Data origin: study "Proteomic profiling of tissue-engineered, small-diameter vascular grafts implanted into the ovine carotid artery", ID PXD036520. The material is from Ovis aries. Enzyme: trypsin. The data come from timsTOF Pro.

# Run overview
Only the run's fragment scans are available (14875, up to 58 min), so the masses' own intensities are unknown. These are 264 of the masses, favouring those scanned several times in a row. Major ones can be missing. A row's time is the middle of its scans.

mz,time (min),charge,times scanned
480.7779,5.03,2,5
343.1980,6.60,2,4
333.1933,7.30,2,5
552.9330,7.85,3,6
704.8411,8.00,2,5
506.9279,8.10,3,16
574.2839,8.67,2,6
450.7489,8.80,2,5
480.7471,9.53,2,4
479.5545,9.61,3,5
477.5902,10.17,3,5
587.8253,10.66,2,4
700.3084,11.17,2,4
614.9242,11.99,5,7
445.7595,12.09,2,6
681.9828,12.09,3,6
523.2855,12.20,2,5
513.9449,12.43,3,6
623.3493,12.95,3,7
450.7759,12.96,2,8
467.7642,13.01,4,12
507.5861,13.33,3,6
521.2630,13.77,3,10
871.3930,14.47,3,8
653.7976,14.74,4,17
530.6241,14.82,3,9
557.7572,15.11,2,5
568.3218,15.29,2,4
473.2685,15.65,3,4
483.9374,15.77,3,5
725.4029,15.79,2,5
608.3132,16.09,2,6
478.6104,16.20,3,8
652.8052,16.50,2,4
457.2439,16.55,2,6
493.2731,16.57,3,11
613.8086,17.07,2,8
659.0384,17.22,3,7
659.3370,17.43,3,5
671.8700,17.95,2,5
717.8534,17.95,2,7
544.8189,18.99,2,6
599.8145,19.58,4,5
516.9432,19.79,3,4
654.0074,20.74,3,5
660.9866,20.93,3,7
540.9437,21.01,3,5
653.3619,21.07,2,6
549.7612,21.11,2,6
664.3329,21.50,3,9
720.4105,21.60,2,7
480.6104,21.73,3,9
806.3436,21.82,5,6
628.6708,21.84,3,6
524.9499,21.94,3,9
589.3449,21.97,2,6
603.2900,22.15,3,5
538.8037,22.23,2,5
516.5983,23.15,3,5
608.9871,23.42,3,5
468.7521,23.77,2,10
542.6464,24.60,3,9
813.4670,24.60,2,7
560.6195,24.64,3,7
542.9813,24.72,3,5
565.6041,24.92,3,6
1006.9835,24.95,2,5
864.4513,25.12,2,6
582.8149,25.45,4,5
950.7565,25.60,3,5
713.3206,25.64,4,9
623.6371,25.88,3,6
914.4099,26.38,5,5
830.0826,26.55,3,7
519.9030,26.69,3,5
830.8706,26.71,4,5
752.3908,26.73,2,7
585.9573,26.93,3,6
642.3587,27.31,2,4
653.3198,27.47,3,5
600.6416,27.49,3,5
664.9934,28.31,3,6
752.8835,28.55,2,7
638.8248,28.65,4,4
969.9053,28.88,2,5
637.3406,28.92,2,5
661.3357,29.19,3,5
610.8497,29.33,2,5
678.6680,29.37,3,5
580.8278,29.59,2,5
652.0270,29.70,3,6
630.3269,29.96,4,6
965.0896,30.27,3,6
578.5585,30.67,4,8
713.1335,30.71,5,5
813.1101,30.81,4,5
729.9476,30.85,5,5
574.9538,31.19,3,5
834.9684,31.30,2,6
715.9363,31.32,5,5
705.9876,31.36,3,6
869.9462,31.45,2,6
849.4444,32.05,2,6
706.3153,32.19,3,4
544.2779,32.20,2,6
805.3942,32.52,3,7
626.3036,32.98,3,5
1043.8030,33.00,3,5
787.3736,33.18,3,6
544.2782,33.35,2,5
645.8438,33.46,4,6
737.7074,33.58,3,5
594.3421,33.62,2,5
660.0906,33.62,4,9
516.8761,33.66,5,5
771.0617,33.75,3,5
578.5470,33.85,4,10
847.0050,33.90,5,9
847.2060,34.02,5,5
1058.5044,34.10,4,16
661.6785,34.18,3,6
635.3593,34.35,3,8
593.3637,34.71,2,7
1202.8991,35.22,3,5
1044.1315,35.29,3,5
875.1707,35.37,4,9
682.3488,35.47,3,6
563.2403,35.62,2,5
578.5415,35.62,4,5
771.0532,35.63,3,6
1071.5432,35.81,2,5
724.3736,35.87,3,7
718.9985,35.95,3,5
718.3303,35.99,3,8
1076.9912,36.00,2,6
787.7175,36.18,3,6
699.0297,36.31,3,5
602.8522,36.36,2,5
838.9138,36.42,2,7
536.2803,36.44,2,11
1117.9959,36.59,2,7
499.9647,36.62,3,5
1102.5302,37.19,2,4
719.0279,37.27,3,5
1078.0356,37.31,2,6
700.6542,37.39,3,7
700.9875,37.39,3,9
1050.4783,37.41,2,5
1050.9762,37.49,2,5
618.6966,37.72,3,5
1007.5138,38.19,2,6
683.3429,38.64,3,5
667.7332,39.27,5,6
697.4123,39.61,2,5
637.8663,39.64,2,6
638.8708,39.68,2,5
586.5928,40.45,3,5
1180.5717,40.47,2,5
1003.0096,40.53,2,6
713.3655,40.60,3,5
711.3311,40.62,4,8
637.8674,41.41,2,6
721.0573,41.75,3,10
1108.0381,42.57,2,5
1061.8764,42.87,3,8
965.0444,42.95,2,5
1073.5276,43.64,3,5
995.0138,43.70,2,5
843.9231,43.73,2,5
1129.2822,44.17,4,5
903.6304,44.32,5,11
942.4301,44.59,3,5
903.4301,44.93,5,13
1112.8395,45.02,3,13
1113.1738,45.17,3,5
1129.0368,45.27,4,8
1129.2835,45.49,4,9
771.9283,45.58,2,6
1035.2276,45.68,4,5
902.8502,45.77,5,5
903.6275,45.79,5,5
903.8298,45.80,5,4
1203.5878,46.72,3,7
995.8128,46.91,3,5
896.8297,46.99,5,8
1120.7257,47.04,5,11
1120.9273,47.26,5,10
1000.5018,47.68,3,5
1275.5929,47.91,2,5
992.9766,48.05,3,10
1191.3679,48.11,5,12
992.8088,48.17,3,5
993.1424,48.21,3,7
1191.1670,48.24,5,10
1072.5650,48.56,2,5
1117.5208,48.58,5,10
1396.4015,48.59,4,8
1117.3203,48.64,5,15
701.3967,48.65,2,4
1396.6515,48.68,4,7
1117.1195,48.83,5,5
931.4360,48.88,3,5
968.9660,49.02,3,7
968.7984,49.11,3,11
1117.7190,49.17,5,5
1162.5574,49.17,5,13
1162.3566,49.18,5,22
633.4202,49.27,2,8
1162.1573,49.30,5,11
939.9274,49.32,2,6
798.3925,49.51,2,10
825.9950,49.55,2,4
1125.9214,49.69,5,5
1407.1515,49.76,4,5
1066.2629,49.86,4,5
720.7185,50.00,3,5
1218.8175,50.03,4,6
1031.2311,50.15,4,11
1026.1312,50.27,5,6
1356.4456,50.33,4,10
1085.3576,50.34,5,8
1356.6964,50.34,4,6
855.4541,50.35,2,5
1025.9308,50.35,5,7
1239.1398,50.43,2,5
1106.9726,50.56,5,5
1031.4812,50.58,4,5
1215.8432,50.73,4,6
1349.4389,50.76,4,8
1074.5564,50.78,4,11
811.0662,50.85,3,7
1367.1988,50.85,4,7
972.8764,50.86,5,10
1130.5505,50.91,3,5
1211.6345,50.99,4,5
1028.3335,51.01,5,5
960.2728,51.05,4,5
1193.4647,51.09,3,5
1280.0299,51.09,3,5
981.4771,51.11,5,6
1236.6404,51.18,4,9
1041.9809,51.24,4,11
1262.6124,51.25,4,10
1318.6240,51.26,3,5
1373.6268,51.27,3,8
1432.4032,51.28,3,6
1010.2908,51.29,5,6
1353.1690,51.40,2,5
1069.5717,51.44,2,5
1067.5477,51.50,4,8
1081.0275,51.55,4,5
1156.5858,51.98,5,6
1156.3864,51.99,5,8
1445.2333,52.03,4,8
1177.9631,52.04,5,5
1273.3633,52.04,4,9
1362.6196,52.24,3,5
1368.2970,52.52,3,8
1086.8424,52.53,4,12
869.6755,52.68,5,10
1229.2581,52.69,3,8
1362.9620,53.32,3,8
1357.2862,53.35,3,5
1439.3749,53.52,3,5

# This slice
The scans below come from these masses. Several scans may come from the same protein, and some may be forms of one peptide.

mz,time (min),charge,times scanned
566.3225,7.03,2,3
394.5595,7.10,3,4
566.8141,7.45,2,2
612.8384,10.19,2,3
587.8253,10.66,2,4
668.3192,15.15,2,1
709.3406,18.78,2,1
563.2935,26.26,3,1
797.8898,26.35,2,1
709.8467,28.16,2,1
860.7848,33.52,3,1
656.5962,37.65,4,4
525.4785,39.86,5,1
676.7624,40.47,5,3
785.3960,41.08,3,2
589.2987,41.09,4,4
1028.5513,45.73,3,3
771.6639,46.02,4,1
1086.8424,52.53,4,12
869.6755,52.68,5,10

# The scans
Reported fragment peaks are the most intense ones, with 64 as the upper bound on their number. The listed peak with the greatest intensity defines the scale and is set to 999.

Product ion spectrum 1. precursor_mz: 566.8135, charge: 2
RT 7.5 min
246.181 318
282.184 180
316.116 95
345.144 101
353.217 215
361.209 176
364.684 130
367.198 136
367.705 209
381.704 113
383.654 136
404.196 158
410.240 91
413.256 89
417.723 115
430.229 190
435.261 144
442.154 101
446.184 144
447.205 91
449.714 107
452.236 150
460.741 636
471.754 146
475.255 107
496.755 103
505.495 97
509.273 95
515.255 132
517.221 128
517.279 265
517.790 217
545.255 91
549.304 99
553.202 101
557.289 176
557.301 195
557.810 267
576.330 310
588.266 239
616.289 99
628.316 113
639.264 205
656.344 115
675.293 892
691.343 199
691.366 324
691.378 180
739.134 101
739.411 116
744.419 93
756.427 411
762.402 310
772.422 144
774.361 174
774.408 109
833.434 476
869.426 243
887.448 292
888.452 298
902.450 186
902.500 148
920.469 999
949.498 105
Possible peptides: {"VLSAADKSN(deam)VK": "near certain, 99%"}
Protein: Hemoglobin subunit alpha-1/2 (P68240) (or a close relative)
Interpreted peaks: y2 246.18; y3 361.21; y5 576.33; y6 691.37; y7 762.40; y7^2+ 381.70; y8 833.43; y9 920.47; y9^2+ 460.74; y10^2+ 517.28; b6 557.29; b8 772.42; b9 887.45; y4-H2O 430.23; y9-H2O 902.45; b3-H2O 282.18; b4-H2O 353.22; b9-H2O 869.43; parent-H2O^2+ 557.81; b9 M+1 888.45

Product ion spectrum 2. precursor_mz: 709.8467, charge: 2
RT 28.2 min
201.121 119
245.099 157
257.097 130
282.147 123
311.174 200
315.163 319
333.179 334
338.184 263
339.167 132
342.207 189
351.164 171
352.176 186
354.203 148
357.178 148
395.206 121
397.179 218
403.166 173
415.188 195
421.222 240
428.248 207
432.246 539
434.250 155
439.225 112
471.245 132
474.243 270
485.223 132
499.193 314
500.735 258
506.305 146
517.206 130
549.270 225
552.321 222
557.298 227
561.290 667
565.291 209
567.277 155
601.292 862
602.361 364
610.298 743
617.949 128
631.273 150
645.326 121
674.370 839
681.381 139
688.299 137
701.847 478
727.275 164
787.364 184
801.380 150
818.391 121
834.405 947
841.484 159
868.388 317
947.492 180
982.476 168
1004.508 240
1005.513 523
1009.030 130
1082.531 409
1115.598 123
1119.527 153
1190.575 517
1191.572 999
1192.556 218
Possible peptides: {"EVADGLC(cam)LEVEGK": "near certain, 99%"}
Protein: Uncharacterized protein (TPT1, A0AC11B375)
Interpreted peaks: y3 333.18; y4 432.25; y5 561.29; y6 674.37; y7 834.41; y8 947.49; y8^2+ 474.24; y9 1004.51; y10 1119.53; y11 1190.58; y12^2+ 645.33; b4 415.19; y3-H2O 315.16; b3-H2O 282.15; b4-H2O 397.18; b6-H2O 567.28; a2 201.12; ADGL internal 357.18; C(cam)LE internal 403.17; LEVE internal 471.25

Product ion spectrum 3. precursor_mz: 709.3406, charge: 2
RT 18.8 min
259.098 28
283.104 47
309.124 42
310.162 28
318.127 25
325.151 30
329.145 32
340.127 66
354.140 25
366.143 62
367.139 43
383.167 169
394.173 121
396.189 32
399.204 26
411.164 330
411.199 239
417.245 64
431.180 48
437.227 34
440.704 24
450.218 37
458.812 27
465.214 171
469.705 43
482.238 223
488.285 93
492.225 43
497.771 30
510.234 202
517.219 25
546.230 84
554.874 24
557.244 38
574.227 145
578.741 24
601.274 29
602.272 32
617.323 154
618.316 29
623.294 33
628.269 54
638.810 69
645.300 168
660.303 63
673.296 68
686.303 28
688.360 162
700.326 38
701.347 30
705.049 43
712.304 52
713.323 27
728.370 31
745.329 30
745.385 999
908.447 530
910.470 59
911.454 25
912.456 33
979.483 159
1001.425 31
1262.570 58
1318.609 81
Possible peptides: {"VGGN(-nh3)AGAYGAEALER": "likely, 65%"}
Protein: Hemoglobin subunit alpha-1/2 (P68240) (or a close relative), if the peptide is right
Interpreted peaks: y3 417.25; y4 488.29; y5 617.32; y6 688.36; y7 745.39; y8 908.45; y9 979.48; y14 1318.61; b7 510.23; b8 673.30; b12 1001.43; y7-NH3 728.37; b7-H2O 492.23; b9-H2O 712.30; a7 482.24; a8 645.30; parent-H2O^2+ 700.33; GGN(-nh3)A internal 283.10; GAEA internal 329.15

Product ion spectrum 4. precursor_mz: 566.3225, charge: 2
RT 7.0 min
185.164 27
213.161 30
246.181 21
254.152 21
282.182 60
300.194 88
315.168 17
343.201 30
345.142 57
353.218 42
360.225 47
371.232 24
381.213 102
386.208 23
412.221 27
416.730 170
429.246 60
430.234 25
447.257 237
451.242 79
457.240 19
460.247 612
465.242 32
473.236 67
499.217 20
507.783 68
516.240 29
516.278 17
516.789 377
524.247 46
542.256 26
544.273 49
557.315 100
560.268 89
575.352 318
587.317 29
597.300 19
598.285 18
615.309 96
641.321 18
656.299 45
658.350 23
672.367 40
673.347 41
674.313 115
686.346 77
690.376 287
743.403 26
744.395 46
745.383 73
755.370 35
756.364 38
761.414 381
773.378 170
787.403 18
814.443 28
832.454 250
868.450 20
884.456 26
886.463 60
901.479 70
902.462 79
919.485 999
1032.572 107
Relative to scan 1, this peptide measures about 0.98 Da lighter. Shared peaks include scan 1's y2. Moved by the same mass: that scan's b9 to 886.46, y3 to 360.23, y5 to 575.35, y6 to 690.38, y7 to 761.41.
Possible peptides: {"VLSAADKSNVK": "near certain, 99%"}
Protein: Hemoglobin subunit alpha-1/2 (P68240) (or a close relative)
Interpreted peaks: y2 246.18; y3 360.23; y4 447.26; y5 575.35; y6 690.38; y7 761.41; y7^2+ 381.21; y8 832.45; y8^2+ 416.73; y9 919.49; y9^2+ 460.25; y10 1032.57; y10^2+ 516.79; b2 213.16; b3 300.19; b4 371.23; b7^2+ 343.20; b9 886.46; y4-H2O 429.25; y4-NH3 430.23; y6-H2O 672.37; y6-NH3 673.35; y7-H2O 743.40; y7-NH3 744.40; y8-H2O 814.44; y9-H2O 901.48; y9-NH3 902.46; y9-H2O^2+ 451.24; y10-H2O^2+ 507.78; b3-H2O 282.18; b4-H2O 353.22; b9-H2O 868.45; a2 185.16; parent-H2O^2+ 557.32; ADK internal 315.17; SAAD internal 345.14

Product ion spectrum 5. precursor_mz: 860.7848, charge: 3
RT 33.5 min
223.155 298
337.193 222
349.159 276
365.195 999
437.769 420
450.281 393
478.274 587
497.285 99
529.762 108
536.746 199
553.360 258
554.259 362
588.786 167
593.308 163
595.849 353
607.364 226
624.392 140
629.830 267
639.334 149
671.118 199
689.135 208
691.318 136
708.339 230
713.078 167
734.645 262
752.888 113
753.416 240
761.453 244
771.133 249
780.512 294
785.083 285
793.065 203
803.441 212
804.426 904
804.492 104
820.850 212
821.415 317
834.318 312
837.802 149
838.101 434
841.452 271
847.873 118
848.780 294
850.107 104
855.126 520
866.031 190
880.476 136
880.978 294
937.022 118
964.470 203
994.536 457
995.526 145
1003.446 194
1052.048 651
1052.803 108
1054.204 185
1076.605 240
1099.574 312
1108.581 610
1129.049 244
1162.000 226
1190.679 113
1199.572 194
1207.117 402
Possible peptides: {"AVGHLDDLPGTLSDLSDLHAHKLR": "very likely, 90%"}
Protein: Hemoglobin subunit alpha-1/2 (P68240) (or a close relative)
Interpreted peaks: y4 553.36; y5 624.39; y6 761.45; y7^2+ 437.77; y9 1076.61; y14^2+ 803.44; y16^2+ 880.48; y17^2+ 937.02; y18^2+ 994.54; y19^2+ 1052.05; y20^2+ 1108.58; y21^3+ 785.08; b4 365.20; b5 478.27; b6 593.31; b7 708.34; b8 821.42; b15^2+ 752.89; y5-NH3 607.36; y20-H2O^2+ 1099.57; b11-H2O^2+ 529.76; b13-H2O^2+ 629.83; a5 450.28; parent-NH3^3+ 855.13

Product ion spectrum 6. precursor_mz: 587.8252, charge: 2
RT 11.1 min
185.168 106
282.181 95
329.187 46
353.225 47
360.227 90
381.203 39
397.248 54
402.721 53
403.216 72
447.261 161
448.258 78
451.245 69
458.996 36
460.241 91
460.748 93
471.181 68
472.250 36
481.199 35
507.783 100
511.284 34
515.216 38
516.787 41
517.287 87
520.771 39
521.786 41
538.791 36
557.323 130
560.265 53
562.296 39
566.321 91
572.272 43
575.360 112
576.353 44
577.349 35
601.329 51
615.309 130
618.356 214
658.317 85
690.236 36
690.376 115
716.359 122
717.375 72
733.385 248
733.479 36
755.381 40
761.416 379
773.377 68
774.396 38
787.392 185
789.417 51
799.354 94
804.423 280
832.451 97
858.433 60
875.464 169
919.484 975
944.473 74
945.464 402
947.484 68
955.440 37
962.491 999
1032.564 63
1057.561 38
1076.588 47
Possible peptides: no reliable match

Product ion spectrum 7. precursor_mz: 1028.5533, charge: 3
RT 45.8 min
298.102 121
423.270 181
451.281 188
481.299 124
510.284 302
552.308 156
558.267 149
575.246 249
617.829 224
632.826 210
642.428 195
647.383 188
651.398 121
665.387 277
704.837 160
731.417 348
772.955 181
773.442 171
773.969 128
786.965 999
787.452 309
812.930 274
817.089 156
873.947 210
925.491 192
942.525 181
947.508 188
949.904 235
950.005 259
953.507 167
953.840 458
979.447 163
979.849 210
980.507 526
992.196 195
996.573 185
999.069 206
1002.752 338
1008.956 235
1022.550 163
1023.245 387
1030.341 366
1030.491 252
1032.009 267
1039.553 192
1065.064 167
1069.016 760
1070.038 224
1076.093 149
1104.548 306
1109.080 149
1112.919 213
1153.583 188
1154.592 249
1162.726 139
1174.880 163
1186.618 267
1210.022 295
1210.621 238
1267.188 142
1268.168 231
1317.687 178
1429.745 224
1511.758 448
Possible peptides: {"LLSHTLLVTLAC(cam)HLPNDFTPAVHASLDK": "very likely, 90%"}
Protein: a variant or close relative of Hemoglobin subunit alpha-1/2 (P68240)
Interpreted peaks: y14 1511.76; y15^2+ 812.93; y21^2+ 1153.58; b5 552.31; b6 665.39; b11 1162.73; b14^2+ 786.97; b17^2+ 950.01; b6-H2O 647.38; b19-H2O^2+ 1065.06; b23-H2O^2+ 1267.19; parent-H2O^3+ 1022.55; PNDFT internal 575.25

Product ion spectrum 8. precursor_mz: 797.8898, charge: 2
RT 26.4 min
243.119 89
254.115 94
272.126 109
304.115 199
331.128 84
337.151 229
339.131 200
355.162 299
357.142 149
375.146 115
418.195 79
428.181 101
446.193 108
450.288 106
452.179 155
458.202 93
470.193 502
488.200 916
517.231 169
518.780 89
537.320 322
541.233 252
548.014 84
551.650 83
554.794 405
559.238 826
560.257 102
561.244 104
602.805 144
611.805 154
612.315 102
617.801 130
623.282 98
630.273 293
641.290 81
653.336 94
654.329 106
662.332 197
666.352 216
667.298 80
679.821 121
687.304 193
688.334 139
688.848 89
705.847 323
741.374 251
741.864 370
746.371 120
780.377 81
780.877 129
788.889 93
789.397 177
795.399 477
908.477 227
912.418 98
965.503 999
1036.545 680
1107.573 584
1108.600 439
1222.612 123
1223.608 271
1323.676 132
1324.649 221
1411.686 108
Possible peptides: {"(ac)-AASTDAAGLEESFRK": "near certain, 99%"}
Protein: Tubulin polymerization promoting protein family member 3 (TPPP3, A0AC11CTV9)
Interpreted peaks: y3 450.29; y4 537.32; y5 666.35; y6 795.40; y7 908.48; y8 965.50; y9 1036.55; y9^2+ 518.78; y10 1107.57; y11 1222.61; y11^2+ 611.81; y12 1323.68; y12^2+ 662.33; y13^2+ 705.85; y14^2+ 741.37; b3 272.13; b5 488.20; b6 559.24; b7 630.27; b8 687.30; y11-H2O^2+ 602.81; y12-H2O^2+ 653.34; b3-H2O 254.12; b4-H2O 355.16; b5-H2O 470.19; b6-H2O 541.23; parent-H2O^2+ 788.89; STD internal 304.12

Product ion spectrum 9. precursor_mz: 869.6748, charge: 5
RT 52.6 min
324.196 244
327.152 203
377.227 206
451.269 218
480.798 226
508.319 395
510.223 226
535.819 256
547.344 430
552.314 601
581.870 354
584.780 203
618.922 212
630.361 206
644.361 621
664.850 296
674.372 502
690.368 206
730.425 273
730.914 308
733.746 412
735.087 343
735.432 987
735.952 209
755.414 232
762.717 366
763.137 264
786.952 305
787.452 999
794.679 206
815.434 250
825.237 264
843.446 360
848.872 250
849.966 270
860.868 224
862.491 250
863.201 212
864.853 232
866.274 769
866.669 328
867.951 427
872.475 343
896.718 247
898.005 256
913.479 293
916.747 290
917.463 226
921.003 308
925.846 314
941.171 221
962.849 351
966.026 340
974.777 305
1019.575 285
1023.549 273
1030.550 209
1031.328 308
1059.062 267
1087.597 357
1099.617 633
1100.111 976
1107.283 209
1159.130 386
Possible peptides: {"LLSHTLLVTLAC(cam)HLPNDFTPAVHASLDKFLANVSTVLTSK": "very likely, 90%"}
Protein: a variant or close relative of Hemoglobin subunit alpha-1/2 (P68240)
Interpreted peaks: y5 547.34; y7 735.43; y10 1019.58; y18^2+ 966.03; y18^3+ 644.36; y21^2+ 1099.62; b4 451.27; b5 552.31; b11^2+ 581.87; b14^2+ 786.95; b18^2+ 1023.55; b6-H2O^2+ 324.20; b9-H2O^2+ 480.80; parent-NH3^5+ 866.27; y21^2+ M+1 1100.11

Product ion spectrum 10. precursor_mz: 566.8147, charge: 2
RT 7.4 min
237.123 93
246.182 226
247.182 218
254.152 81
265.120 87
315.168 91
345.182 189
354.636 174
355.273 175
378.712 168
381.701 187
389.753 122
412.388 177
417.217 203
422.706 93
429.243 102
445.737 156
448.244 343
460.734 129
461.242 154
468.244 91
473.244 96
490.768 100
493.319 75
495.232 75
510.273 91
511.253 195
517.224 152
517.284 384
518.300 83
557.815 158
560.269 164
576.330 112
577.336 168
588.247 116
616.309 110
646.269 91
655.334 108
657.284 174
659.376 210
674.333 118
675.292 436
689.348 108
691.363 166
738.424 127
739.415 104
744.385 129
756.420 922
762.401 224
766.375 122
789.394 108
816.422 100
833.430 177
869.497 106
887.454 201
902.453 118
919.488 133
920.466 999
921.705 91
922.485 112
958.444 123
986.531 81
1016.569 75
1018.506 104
The same precursor as scan 1 and at about the same time. The peaks in common include that scan's y5, y6, y7, y7^2+, y8, y9, y9^2+ and y10^2+.
Possible peptides: {"VLSAADKSN(deam)VK": "near certain, 98%"}
Protein: Hemoglobin subunit alpha-1/2 (P68240) (or a close relative)
Interpreted peaks: y2 246.18; y4 448.24; y5 576.33; y6 691.36; y7 762.40; y7^2+ 381.70; y8 833.43; y8^2+ 417.22; y9 920.47; y9^2+ 460.73; y10^2+ 517.28; b9 887.45; b10 986.53; y6-NH3 674.33; y7-H2O 744.39; y8-NH3 816.42; y9-H2O 902.45; parent-H2O^2+ 557.82; ADK internal 315.17

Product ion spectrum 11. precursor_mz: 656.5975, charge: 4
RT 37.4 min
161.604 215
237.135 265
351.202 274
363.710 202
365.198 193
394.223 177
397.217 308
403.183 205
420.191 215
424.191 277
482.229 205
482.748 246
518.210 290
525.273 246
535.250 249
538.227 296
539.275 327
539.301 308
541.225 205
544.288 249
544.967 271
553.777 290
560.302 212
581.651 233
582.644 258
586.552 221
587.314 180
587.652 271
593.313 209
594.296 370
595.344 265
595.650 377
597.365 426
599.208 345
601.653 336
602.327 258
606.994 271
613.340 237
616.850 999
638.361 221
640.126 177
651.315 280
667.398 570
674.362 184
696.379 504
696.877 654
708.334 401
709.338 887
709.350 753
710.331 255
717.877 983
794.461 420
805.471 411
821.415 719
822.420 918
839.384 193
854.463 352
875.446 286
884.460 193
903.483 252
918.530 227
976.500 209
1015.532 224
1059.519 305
Possible peptides: {"AVGHLDDLPGTLSDLSDLHAHK(carb)LR": "long shot, 35%"}
Protein: Hemoglobin subunit alpha-1/2 (P68240) (or a close relative), if the peptide is right
Interpreted peaks: y5 667.40; y9^2+ 560.30; y10^2+ 616.85; y11^2+ 674.36; y12^2+ 717.88; y16^3+ 601.65; b4 365.20; b6 593.31; b7 708.33; b8 821.42; y6-NH3^2+ 394.22; y8-NH3 1015.53; y12-NH3^2+ 709.35; SDLS internal 403.18

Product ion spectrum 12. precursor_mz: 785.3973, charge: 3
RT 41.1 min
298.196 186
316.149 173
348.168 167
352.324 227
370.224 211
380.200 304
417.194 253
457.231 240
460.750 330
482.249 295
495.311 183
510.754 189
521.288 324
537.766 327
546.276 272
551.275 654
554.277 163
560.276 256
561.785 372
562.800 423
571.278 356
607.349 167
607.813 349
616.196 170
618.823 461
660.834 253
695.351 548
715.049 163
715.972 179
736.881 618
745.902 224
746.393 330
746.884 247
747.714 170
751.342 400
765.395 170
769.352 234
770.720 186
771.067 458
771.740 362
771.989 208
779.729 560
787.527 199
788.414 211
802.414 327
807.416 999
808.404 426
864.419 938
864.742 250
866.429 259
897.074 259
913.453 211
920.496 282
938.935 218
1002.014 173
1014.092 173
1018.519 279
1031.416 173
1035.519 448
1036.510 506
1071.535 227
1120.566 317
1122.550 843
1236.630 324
Possible peptides: unknown

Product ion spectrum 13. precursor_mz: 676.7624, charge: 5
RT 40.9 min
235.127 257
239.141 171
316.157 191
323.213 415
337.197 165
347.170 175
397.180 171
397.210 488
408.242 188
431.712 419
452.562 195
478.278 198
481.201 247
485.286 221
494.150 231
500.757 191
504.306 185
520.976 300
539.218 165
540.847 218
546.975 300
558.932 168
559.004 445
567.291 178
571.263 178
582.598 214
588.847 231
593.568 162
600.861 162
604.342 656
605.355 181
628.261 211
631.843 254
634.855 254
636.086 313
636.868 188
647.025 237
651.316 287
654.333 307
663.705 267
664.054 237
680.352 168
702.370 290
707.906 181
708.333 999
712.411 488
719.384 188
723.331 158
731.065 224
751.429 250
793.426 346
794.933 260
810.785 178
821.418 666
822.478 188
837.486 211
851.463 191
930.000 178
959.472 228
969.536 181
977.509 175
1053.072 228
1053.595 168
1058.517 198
Compared with scan 5, this peptide measures about 799.44 Da heavier. The peaks in common include scan 5's b5, b7 and b8. Shifted by that mass, divided by the ion's charge: that scan's y7^2+ to 837.49 (y14^2+ here).
Possible peptides: {"AVGHLDDLPGTLSDLSDLHAHKLRVDPVNFK": "very likely, 90%"}
Protein: Hemoglobin subunit alpha-1/2 (P68240) (or a close relative)
Interpreted peaks: y5 604.34; y6 719.38; y12^2+ 712.41; y14^2+ 837.49; y17^3+ 663.71; y19^3+ 731.07; b5 478.28; b7 708.33; b8 821.42; y16-NH3^2+ 930.00; b11-H2O 1058.52; a8 793.43; AHK internal 337.20

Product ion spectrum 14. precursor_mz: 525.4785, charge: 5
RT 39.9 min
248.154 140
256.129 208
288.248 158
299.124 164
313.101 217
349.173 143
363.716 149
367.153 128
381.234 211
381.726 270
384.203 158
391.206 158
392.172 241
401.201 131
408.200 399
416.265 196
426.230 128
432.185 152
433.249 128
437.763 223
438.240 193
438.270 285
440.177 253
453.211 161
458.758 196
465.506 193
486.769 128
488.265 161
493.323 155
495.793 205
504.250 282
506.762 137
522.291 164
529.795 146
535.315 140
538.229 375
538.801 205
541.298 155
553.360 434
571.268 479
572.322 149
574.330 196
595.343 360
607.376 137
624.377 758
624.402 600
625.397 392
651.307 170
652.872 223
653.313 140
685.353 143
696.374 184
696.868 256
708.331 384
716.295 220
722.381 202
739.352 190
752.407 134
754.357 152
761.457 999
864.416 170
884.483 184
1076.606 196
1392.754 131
Possible peptides: {"(carb)-AVGHLDDLPGTLSDLSDLHAHKLR": "long shot, 35%"}
Protein: Hemoglobin subunit alpha-1/2 (P68240) (or a close relative), if the peptide is right
Interpreted peaks: y4 553.36; y5 624.40; y6 761.46; y6^2+ 381.23; y9 1076.61; y9^2+ 538.80; y10^2+ 595.34; y12^2+ 696.37; b4 408.20; b8 864.42; y5-NH3 607.38; y8-NH3^2+ 486.77; y9-H2O^2+ 529.80; PGT internal 256.13; SDLH internal 453.21

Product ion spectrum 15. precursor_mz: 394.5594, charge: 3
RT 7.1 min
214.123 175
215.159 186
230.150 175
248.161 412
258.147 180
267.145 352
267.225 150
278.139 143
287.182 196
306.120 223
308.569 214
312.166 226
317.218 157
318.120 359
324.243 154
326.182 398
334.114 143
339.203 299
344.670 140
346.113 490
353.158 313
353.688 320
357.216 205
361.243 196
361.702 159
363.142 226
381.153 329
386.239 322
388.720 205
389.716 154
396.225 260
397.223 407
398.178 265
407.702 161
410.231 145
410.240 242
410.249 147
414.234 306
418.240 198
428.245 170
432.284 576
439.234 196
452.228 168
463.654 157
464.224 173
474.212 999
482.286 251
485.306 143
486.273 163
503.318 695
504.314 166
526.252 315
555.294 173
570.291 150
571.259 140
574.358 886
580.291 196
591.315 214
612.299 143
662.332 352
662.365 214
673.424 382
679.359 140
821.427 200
Possible peptides: {"GHGEKVAAALTK": "near certain, 99%"}
Protein: Hemoglobin subunit alpha-1/2 (P68240) (or a close relative)
Interpreted peaks: y2 248.16; y3 361.24; y4 432.28; y5 503.32; y6 574.36; y7 673.42; b4 381.15; b7 679.36; b9 821.43; y2-H2O 230.15; y5-H2O 485.31; b4-H2O 363.14; b7-NH3 662.33; a4 353.16; EKV-H2O internal 339.20; EKV internal 357.22; GEKV internal 414.23; HGEK internal 452.23

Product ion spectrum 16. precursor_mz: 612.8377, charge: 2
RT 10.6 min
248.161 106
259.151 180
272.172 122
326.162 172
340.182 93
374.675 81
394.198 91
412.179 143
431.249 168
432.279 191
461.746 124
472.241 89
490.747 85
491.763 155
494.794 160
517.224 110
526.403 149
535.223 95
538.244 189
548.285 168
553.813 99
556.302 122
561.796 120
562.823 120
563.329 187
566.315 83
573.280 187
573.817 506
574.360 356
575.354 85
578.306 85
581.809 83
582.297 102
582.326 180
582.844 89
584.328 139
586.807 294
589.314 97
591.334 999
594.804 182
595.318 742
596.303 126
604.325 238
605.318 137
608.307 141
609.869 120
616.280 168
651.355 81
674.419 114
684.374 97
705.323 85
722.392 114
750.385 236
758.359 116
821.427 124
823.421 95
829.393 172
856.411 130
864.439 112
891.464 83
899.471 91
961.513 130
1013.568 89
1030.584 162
Compared with scan 15, the neutral mass is about 43.00 Da heavier. Shared peaks include that scan's y2, y4 and y6. Moved by the same mass: scan 15's b9 to 864.44.
Possible peptides: {"GHGEK(carb)VAAALTK": "toss-up, 60%", "GHGEKVAAALTK(carb)": "long shot, 30%"}
The fragments leave the site open.
Protein: Hemoglobin subunit alpha-1/2 (P68240) (or a close relative)
Interpreted peaks, assuming the first: y2 248.16; y4 432.28; y6 574.36; y10 1030.58; y11^2+ 584.33; b6^2+ 326.16; b9 864.44; y10-NH3 1013.57; b5-NH3 535.22; b7-NH3 705.32; parent-NH3^2+ 604.33

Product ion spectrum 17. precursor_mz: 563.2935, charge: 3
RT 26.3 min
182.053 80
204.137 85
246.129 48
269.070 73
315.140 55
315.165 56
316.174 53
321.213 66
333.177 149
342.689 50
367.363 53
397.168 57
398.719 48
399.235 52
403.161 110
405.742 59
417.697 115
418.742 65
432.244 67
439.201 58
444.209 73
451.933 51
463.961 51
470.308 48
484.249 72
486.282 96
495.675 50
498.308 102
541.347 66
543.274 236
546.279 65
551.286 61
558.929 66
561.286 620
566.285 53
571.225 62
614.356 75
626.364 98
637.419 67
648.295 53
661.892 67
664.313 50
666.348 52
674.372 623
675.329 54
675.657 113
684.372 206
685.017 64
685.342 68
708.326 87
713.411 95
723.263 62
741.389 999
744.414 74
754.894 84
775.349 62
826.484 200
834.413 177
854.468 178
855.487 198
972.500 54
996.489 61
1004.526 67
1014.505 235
Against scan 2, this peptide measures about 269.18 Da heavier. Shared peaks include scan 2's y3, y4, y5, y6, y7 and y9. Shifted by that mass: scan 2's b4 to 684.37 (b6 here).
Possible peptides: {"IREVADGLC(cam)LEVEGK": "near certain, 99%"}
Protein: Uncharacterized protein (TPT1, A0AC11B375)
Interpreted peaks: y2 204.14; y3 333.18; y4 432.24; y5 561.29; y6 674.37; y7 834.41; y7^2+ 417.70; y9 1004.53; b3 399.24; b4 498.31; b6 684.37; b6^2+ 342.69; b7 741.39; b8 854.47; b9 1014.51; y3-H2O 315.17; y5-H2O 543.27; b6-H2O 666.35; b8-H2O^2+ 418.74; b9-H2O 996.49; a4 470.31; a8 826.48

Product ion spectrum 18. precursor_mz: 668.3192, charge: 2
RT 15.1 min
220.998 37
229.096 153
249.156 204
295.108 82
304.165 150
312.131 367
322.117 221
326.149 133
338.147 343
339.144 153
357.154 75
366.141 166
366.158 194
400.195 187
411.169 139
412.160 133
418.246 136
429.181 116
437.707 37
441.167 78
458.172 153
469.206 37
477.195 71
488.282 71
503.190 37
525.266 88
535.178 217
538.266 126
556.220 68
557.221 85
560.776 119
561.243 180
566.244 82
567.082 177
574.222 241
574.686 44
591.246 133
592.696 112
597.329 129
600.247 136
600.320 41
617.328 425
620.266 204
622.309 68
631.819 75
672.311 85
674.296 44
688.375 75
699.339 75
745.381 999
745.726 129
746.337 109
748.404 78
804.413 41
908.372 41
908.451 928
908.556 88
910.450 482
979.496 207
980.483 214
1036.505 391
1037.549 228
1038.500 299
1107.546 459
Possible peptides: {"GGNAGAYGAEALER": "near certain, 99%"}
Protein: Hemoglobin subunit alpha-1/2 (P68240) (or a close relative)
Interpreted peaks: y2 304.17; y4 488.28; y5 617.33; y6 688.38; y7 745.38; y8 908.45; y9 979.50; y10 1036.51; y11 1107.55; b3 229.10; b5 357.15; b7 591.25; b5-H2O 339.14; b6-NH3 411.17; b7-NH3 574.22

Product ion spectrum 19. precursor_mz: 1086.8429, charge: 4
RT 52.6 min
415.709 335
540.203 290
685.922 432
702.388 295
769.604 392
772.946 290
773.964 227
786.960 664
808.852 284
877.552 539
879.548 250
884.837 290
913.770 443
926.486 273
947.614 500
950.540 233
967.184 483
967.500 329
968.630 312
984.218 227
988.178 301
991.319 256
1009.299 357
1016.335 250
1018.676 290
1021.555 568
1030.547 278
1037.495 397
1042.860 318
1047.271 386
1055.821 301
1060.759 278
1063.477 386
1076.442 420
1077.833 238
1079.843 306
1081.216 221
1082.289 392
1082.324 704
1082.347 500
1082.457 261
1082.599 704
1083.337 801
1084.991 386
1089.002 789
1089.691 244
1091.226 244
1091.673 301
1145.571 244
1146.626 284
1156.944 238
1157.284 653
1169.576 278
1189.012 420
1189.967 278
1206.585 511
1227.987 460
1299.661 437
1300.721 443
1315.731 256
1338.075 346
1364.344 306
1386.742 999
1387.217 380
Possible peptides: {"LLSHTLLVTLAC(cam)HLPNDFTPAVHASLDKFLANVSTVLTSK": "toss-up, 60%"}
Protein: a variant or close relative of Hemoglobin subunit alpha-1/2 (P68240), if the peptide is right
Interpreted peaks: y26^2+ 1386.74; b8 877.55; b10 1091.67; b14^2+ 786.96; parent-H2O^4+ 1082.35; parent-NH3^4+ 1082.60

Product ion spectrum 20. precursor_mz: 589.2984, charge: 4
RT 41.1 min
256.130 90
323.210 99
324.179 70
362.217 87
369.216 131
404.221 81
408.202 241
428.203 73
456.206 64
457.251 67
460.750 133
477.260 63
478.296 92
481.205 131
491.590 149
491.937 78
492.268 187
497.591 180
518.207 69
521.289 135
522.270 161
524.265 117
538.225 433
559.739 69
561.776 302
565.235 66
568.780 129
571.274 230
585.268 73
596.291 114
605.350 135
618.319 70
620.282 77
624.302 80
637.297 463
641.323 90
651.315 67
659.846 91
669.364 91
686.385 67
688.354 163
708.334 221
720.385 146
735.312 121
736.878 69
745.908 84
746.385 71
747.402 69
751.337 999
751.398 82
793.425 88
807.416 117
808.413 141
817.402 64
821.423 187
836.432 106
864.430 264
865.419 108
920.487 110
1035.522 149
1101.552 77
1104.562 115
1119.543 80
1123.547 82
Possible peptides: {"(carb)-AVGHLDDLPGTLSDLSDLHAHK": "likely, 80%"}
Protein: Hemoglobin subunit alpha-1/2 (P68240) (or a close relative), if the peptide is right
Interpreted peaks: y4 492.27; y5 605.35; y6 720.39; y7 807.42; y8 920.49; y8^2+ 460.75; y9 1035.52; y10^2+ 561.78; y11^2+ 618.32; y14^3+ 497.59; b4 408.20; b5 521.29; b7 751.34; b8 864.43; b11 1119.54; y10-H2O 1104.56; y12-H2O^2+ 659.85; y13-H2O^2+ 688.35; y14-H2O^2+ 736.88; y15-H2O^2+ 793.43; b11-H2O 1101.55; PGT internal 256.13; LPGT internal 369.22; HLDD internal 481.21; PGTLSD internal 571.27

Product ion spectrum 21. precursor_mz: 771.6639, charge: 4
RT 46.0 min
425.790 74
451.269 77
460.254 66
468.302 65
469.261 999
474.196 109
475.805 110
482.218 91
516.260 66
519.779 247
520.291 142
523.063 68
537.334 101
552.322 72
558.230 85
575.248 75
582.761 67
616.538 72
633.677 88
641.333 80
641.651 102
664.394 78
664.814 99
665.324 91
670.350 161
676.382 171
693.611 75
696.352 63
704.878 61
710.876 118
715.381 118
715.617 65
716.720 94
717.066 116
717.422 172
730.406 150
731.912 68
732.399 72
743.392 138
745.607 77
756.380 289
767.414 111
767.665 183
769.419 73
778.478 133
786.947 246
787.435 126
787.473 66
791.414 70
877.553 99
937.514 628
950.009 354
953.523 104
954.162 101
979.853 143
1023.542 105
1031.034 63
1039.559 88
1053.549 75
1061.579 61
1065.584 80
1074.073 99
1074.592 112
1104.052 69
Same neutral mass as scan 7, at another charge and at about the same time. Shared peaks include scan 7's b5, b14^2+ and b17^2+.
Possible peptides: {"LLSHTLLVTLAC(cam)HLPNDFTPAVHASLDK": "very likely, 90%"}
Protein: a variant or close relative of Hemoglobin subunit alpha-1/2 (P68240)
Interpreted peaks: y6 670.35; y7 769.42; y9 937.51; y9^2+ 469.26; y10^2+ 519.78; y14^2+ 756.38; y20^2+ 1104.05; y27^4+ 743.39; b4 451.27; b5 552.32; b7 778.48; b8 877.55; b13^2+ 730.41; b14^2+ 786.95; b17^2+ 950.01; b17^3+ 633.68; b18^2+ 1023.54; b19^2+ 1074.07; b27^3+ 979.85; y5-NH3 516.26; y9-H2O^2+ 460.25; b10-H2O^2+ 537.33; parent-NH3^4+ 767.41; PNDF internal 474.20; LAC(cam)H internal 482.22; PNDFT internal 575.25; parent-NH3^4+ M+1 767.67

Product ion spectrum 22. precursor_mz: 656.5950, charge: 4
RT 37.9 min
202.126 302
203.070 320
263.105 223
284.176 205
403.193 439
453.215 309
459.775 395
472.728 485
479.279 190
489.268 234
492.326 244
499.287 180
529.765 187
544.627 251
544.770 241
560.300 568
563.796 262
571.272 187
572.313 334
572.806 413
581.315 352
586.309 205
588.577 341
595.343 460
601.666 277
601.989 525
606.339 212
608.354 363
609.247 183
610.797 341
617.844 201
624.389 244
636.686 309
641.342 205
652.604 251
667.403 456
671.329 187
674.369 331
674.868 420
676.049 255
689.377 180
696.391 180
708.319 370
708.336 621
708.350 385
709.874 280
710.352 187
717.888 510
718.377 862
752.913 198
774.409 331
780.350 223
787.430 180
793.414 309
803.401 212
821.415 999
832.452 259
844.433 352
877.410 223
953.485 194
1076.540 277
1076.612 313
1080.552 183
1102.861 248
Possible peptides: {"AVGHLDDLPGTLSDLSDLHAHK(carb)LR": "long shot, 35%"}
Protein: Hemoglobin subunit alpha-1/2 (P68240) (or a close relative), if the peptide is right
Interpreted peaks: y5 667.40; y9^2+ 560.30; y11^2+ 674.37; y12^2+ 717.89; y13^2+ 774.41; y16^3+ 601.67; b7 708.34; b8 821.42; b11 1076.54; y6-NH3 787.43; y15-H2O^2+ 844.43; b8-H2O 803.40; b11-H2O^2+ 529.77; b12-H2O^2+ 586.31; SDLH internal 453.22; PGTLSD internal 571.27; y11^2+ M+1 674.87

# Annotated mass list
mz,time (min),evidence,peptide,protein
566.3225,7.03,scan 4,VLSAADKSNVK,Hemoglobin subunit alpha-1/2 (P68240) (or a close relative)
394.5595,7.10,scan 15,GHGEKVAAALTK,Hemoglobin subunit alpha-1/2 (P68240) (or a close relative)
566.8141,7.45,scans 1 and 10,VLSAADKSN(deam)VK,Hemoglobin subunit alpha-1/2 (P68240) (or a close relative)
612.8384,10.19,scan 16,GHGEK(carb)VAAALTK (site uncertain),Hemoglobin subunit alpha-1/2 (P68240) (or a close relative)
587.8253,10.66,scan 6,unlabelled,-
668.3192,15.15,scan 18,GGNAGAYGAEALER,Hemoglobin subunit alpha-1/2 (P68240) (or a close relative)
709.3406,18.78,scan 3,VGGN(-nh3)AGAYGAEALER (uncertain),"Hemoglobin subunit alpha-1/2 (P68240) (or a close relative), if the peptide is right"
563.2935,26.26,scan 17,IREVADGLC(cam)LEVEGK,TPT1
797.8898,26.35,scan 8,(ac)-AASTDAAGLEESFRK,TPPP3
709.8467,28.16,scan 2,EVADGLC(cam)LEVEGK,TPT1
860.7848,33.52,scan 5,AVGHLDDLPGTLSDLSDLHAHKLR,Hemoglobin subunit alpha-1/2 (P68240) (or a close relative)
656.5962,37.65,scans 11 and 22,AVGHLDDLPGTLSDLSDLHAHK(carb)LR (only a guess),"Hemoglobin subunit alpha-1/2 (P68240) (or a close relative), if the peptide is right"
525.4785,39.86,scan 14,(carb)-AVGHLDDLPGTLSDLSDLHAHKLR (only a guess),"Hemoglobin subunit alpha-1/2 (P68240) (or a close relative), if the peptide is right"
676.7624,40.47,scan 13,AVGHLDDLPGTLSDLSDLHAHKLRVDPVNFK,Hemoglobin subunit alpha-1/2 (P68240) (or a close relative)
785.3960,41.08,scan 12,unlabelled,-
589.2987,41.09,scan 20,(carb)-AVGHLDDLPGTLSDLSDLHAHK (uncertain),"Hemoglobin subunit alpha-1/2 (P68240) (or a close relative), if the peptide is right"
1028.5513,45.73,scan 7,LLSHTLLVTLAC(cam)HLPNDFTPAVHASLDK,a variant or close relative of Hemoglobin subunit alpha-1/2 (P68240)
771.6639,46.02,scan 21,LLSHTLLVTLAC(cam)HLPNDFTPAVHASLDK,a variant or close relative of Hemoglobin subunit alpha-1/2 (P68240)
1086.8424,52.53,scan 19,LLSHTLLVTLAC(cam)HLPNDFTPAVHASLDKFLANVSTVLTSK (uncertain),"a variant or close relative of Hemoglobin subunit alpha-1/2 (P68240), if the peptide is right"
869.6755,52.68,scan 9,LLSHTLLVTLAC(cam)HLPNDFTPAVHASLDKFLANVSTVLTSK,a variant or close relative of Hemoglobin subunit alpha-1/2 (P68240)

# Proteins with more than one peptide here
- Scans 1, 4, 5, 7, 9, 10, 13, 15, 16, 18 and 21: 7 peptides of Hemoglobin subunit alpha-1/2 (P68240) or of its close relatives. Scans 3, 11, 14, 19, 20 and 22 may belong here too.
- Scans 2 and 17: 2 peptides of Uncharacterized protein (TPT1, A0AC11B375). These scans cover residues 67-81 of its 219 residues.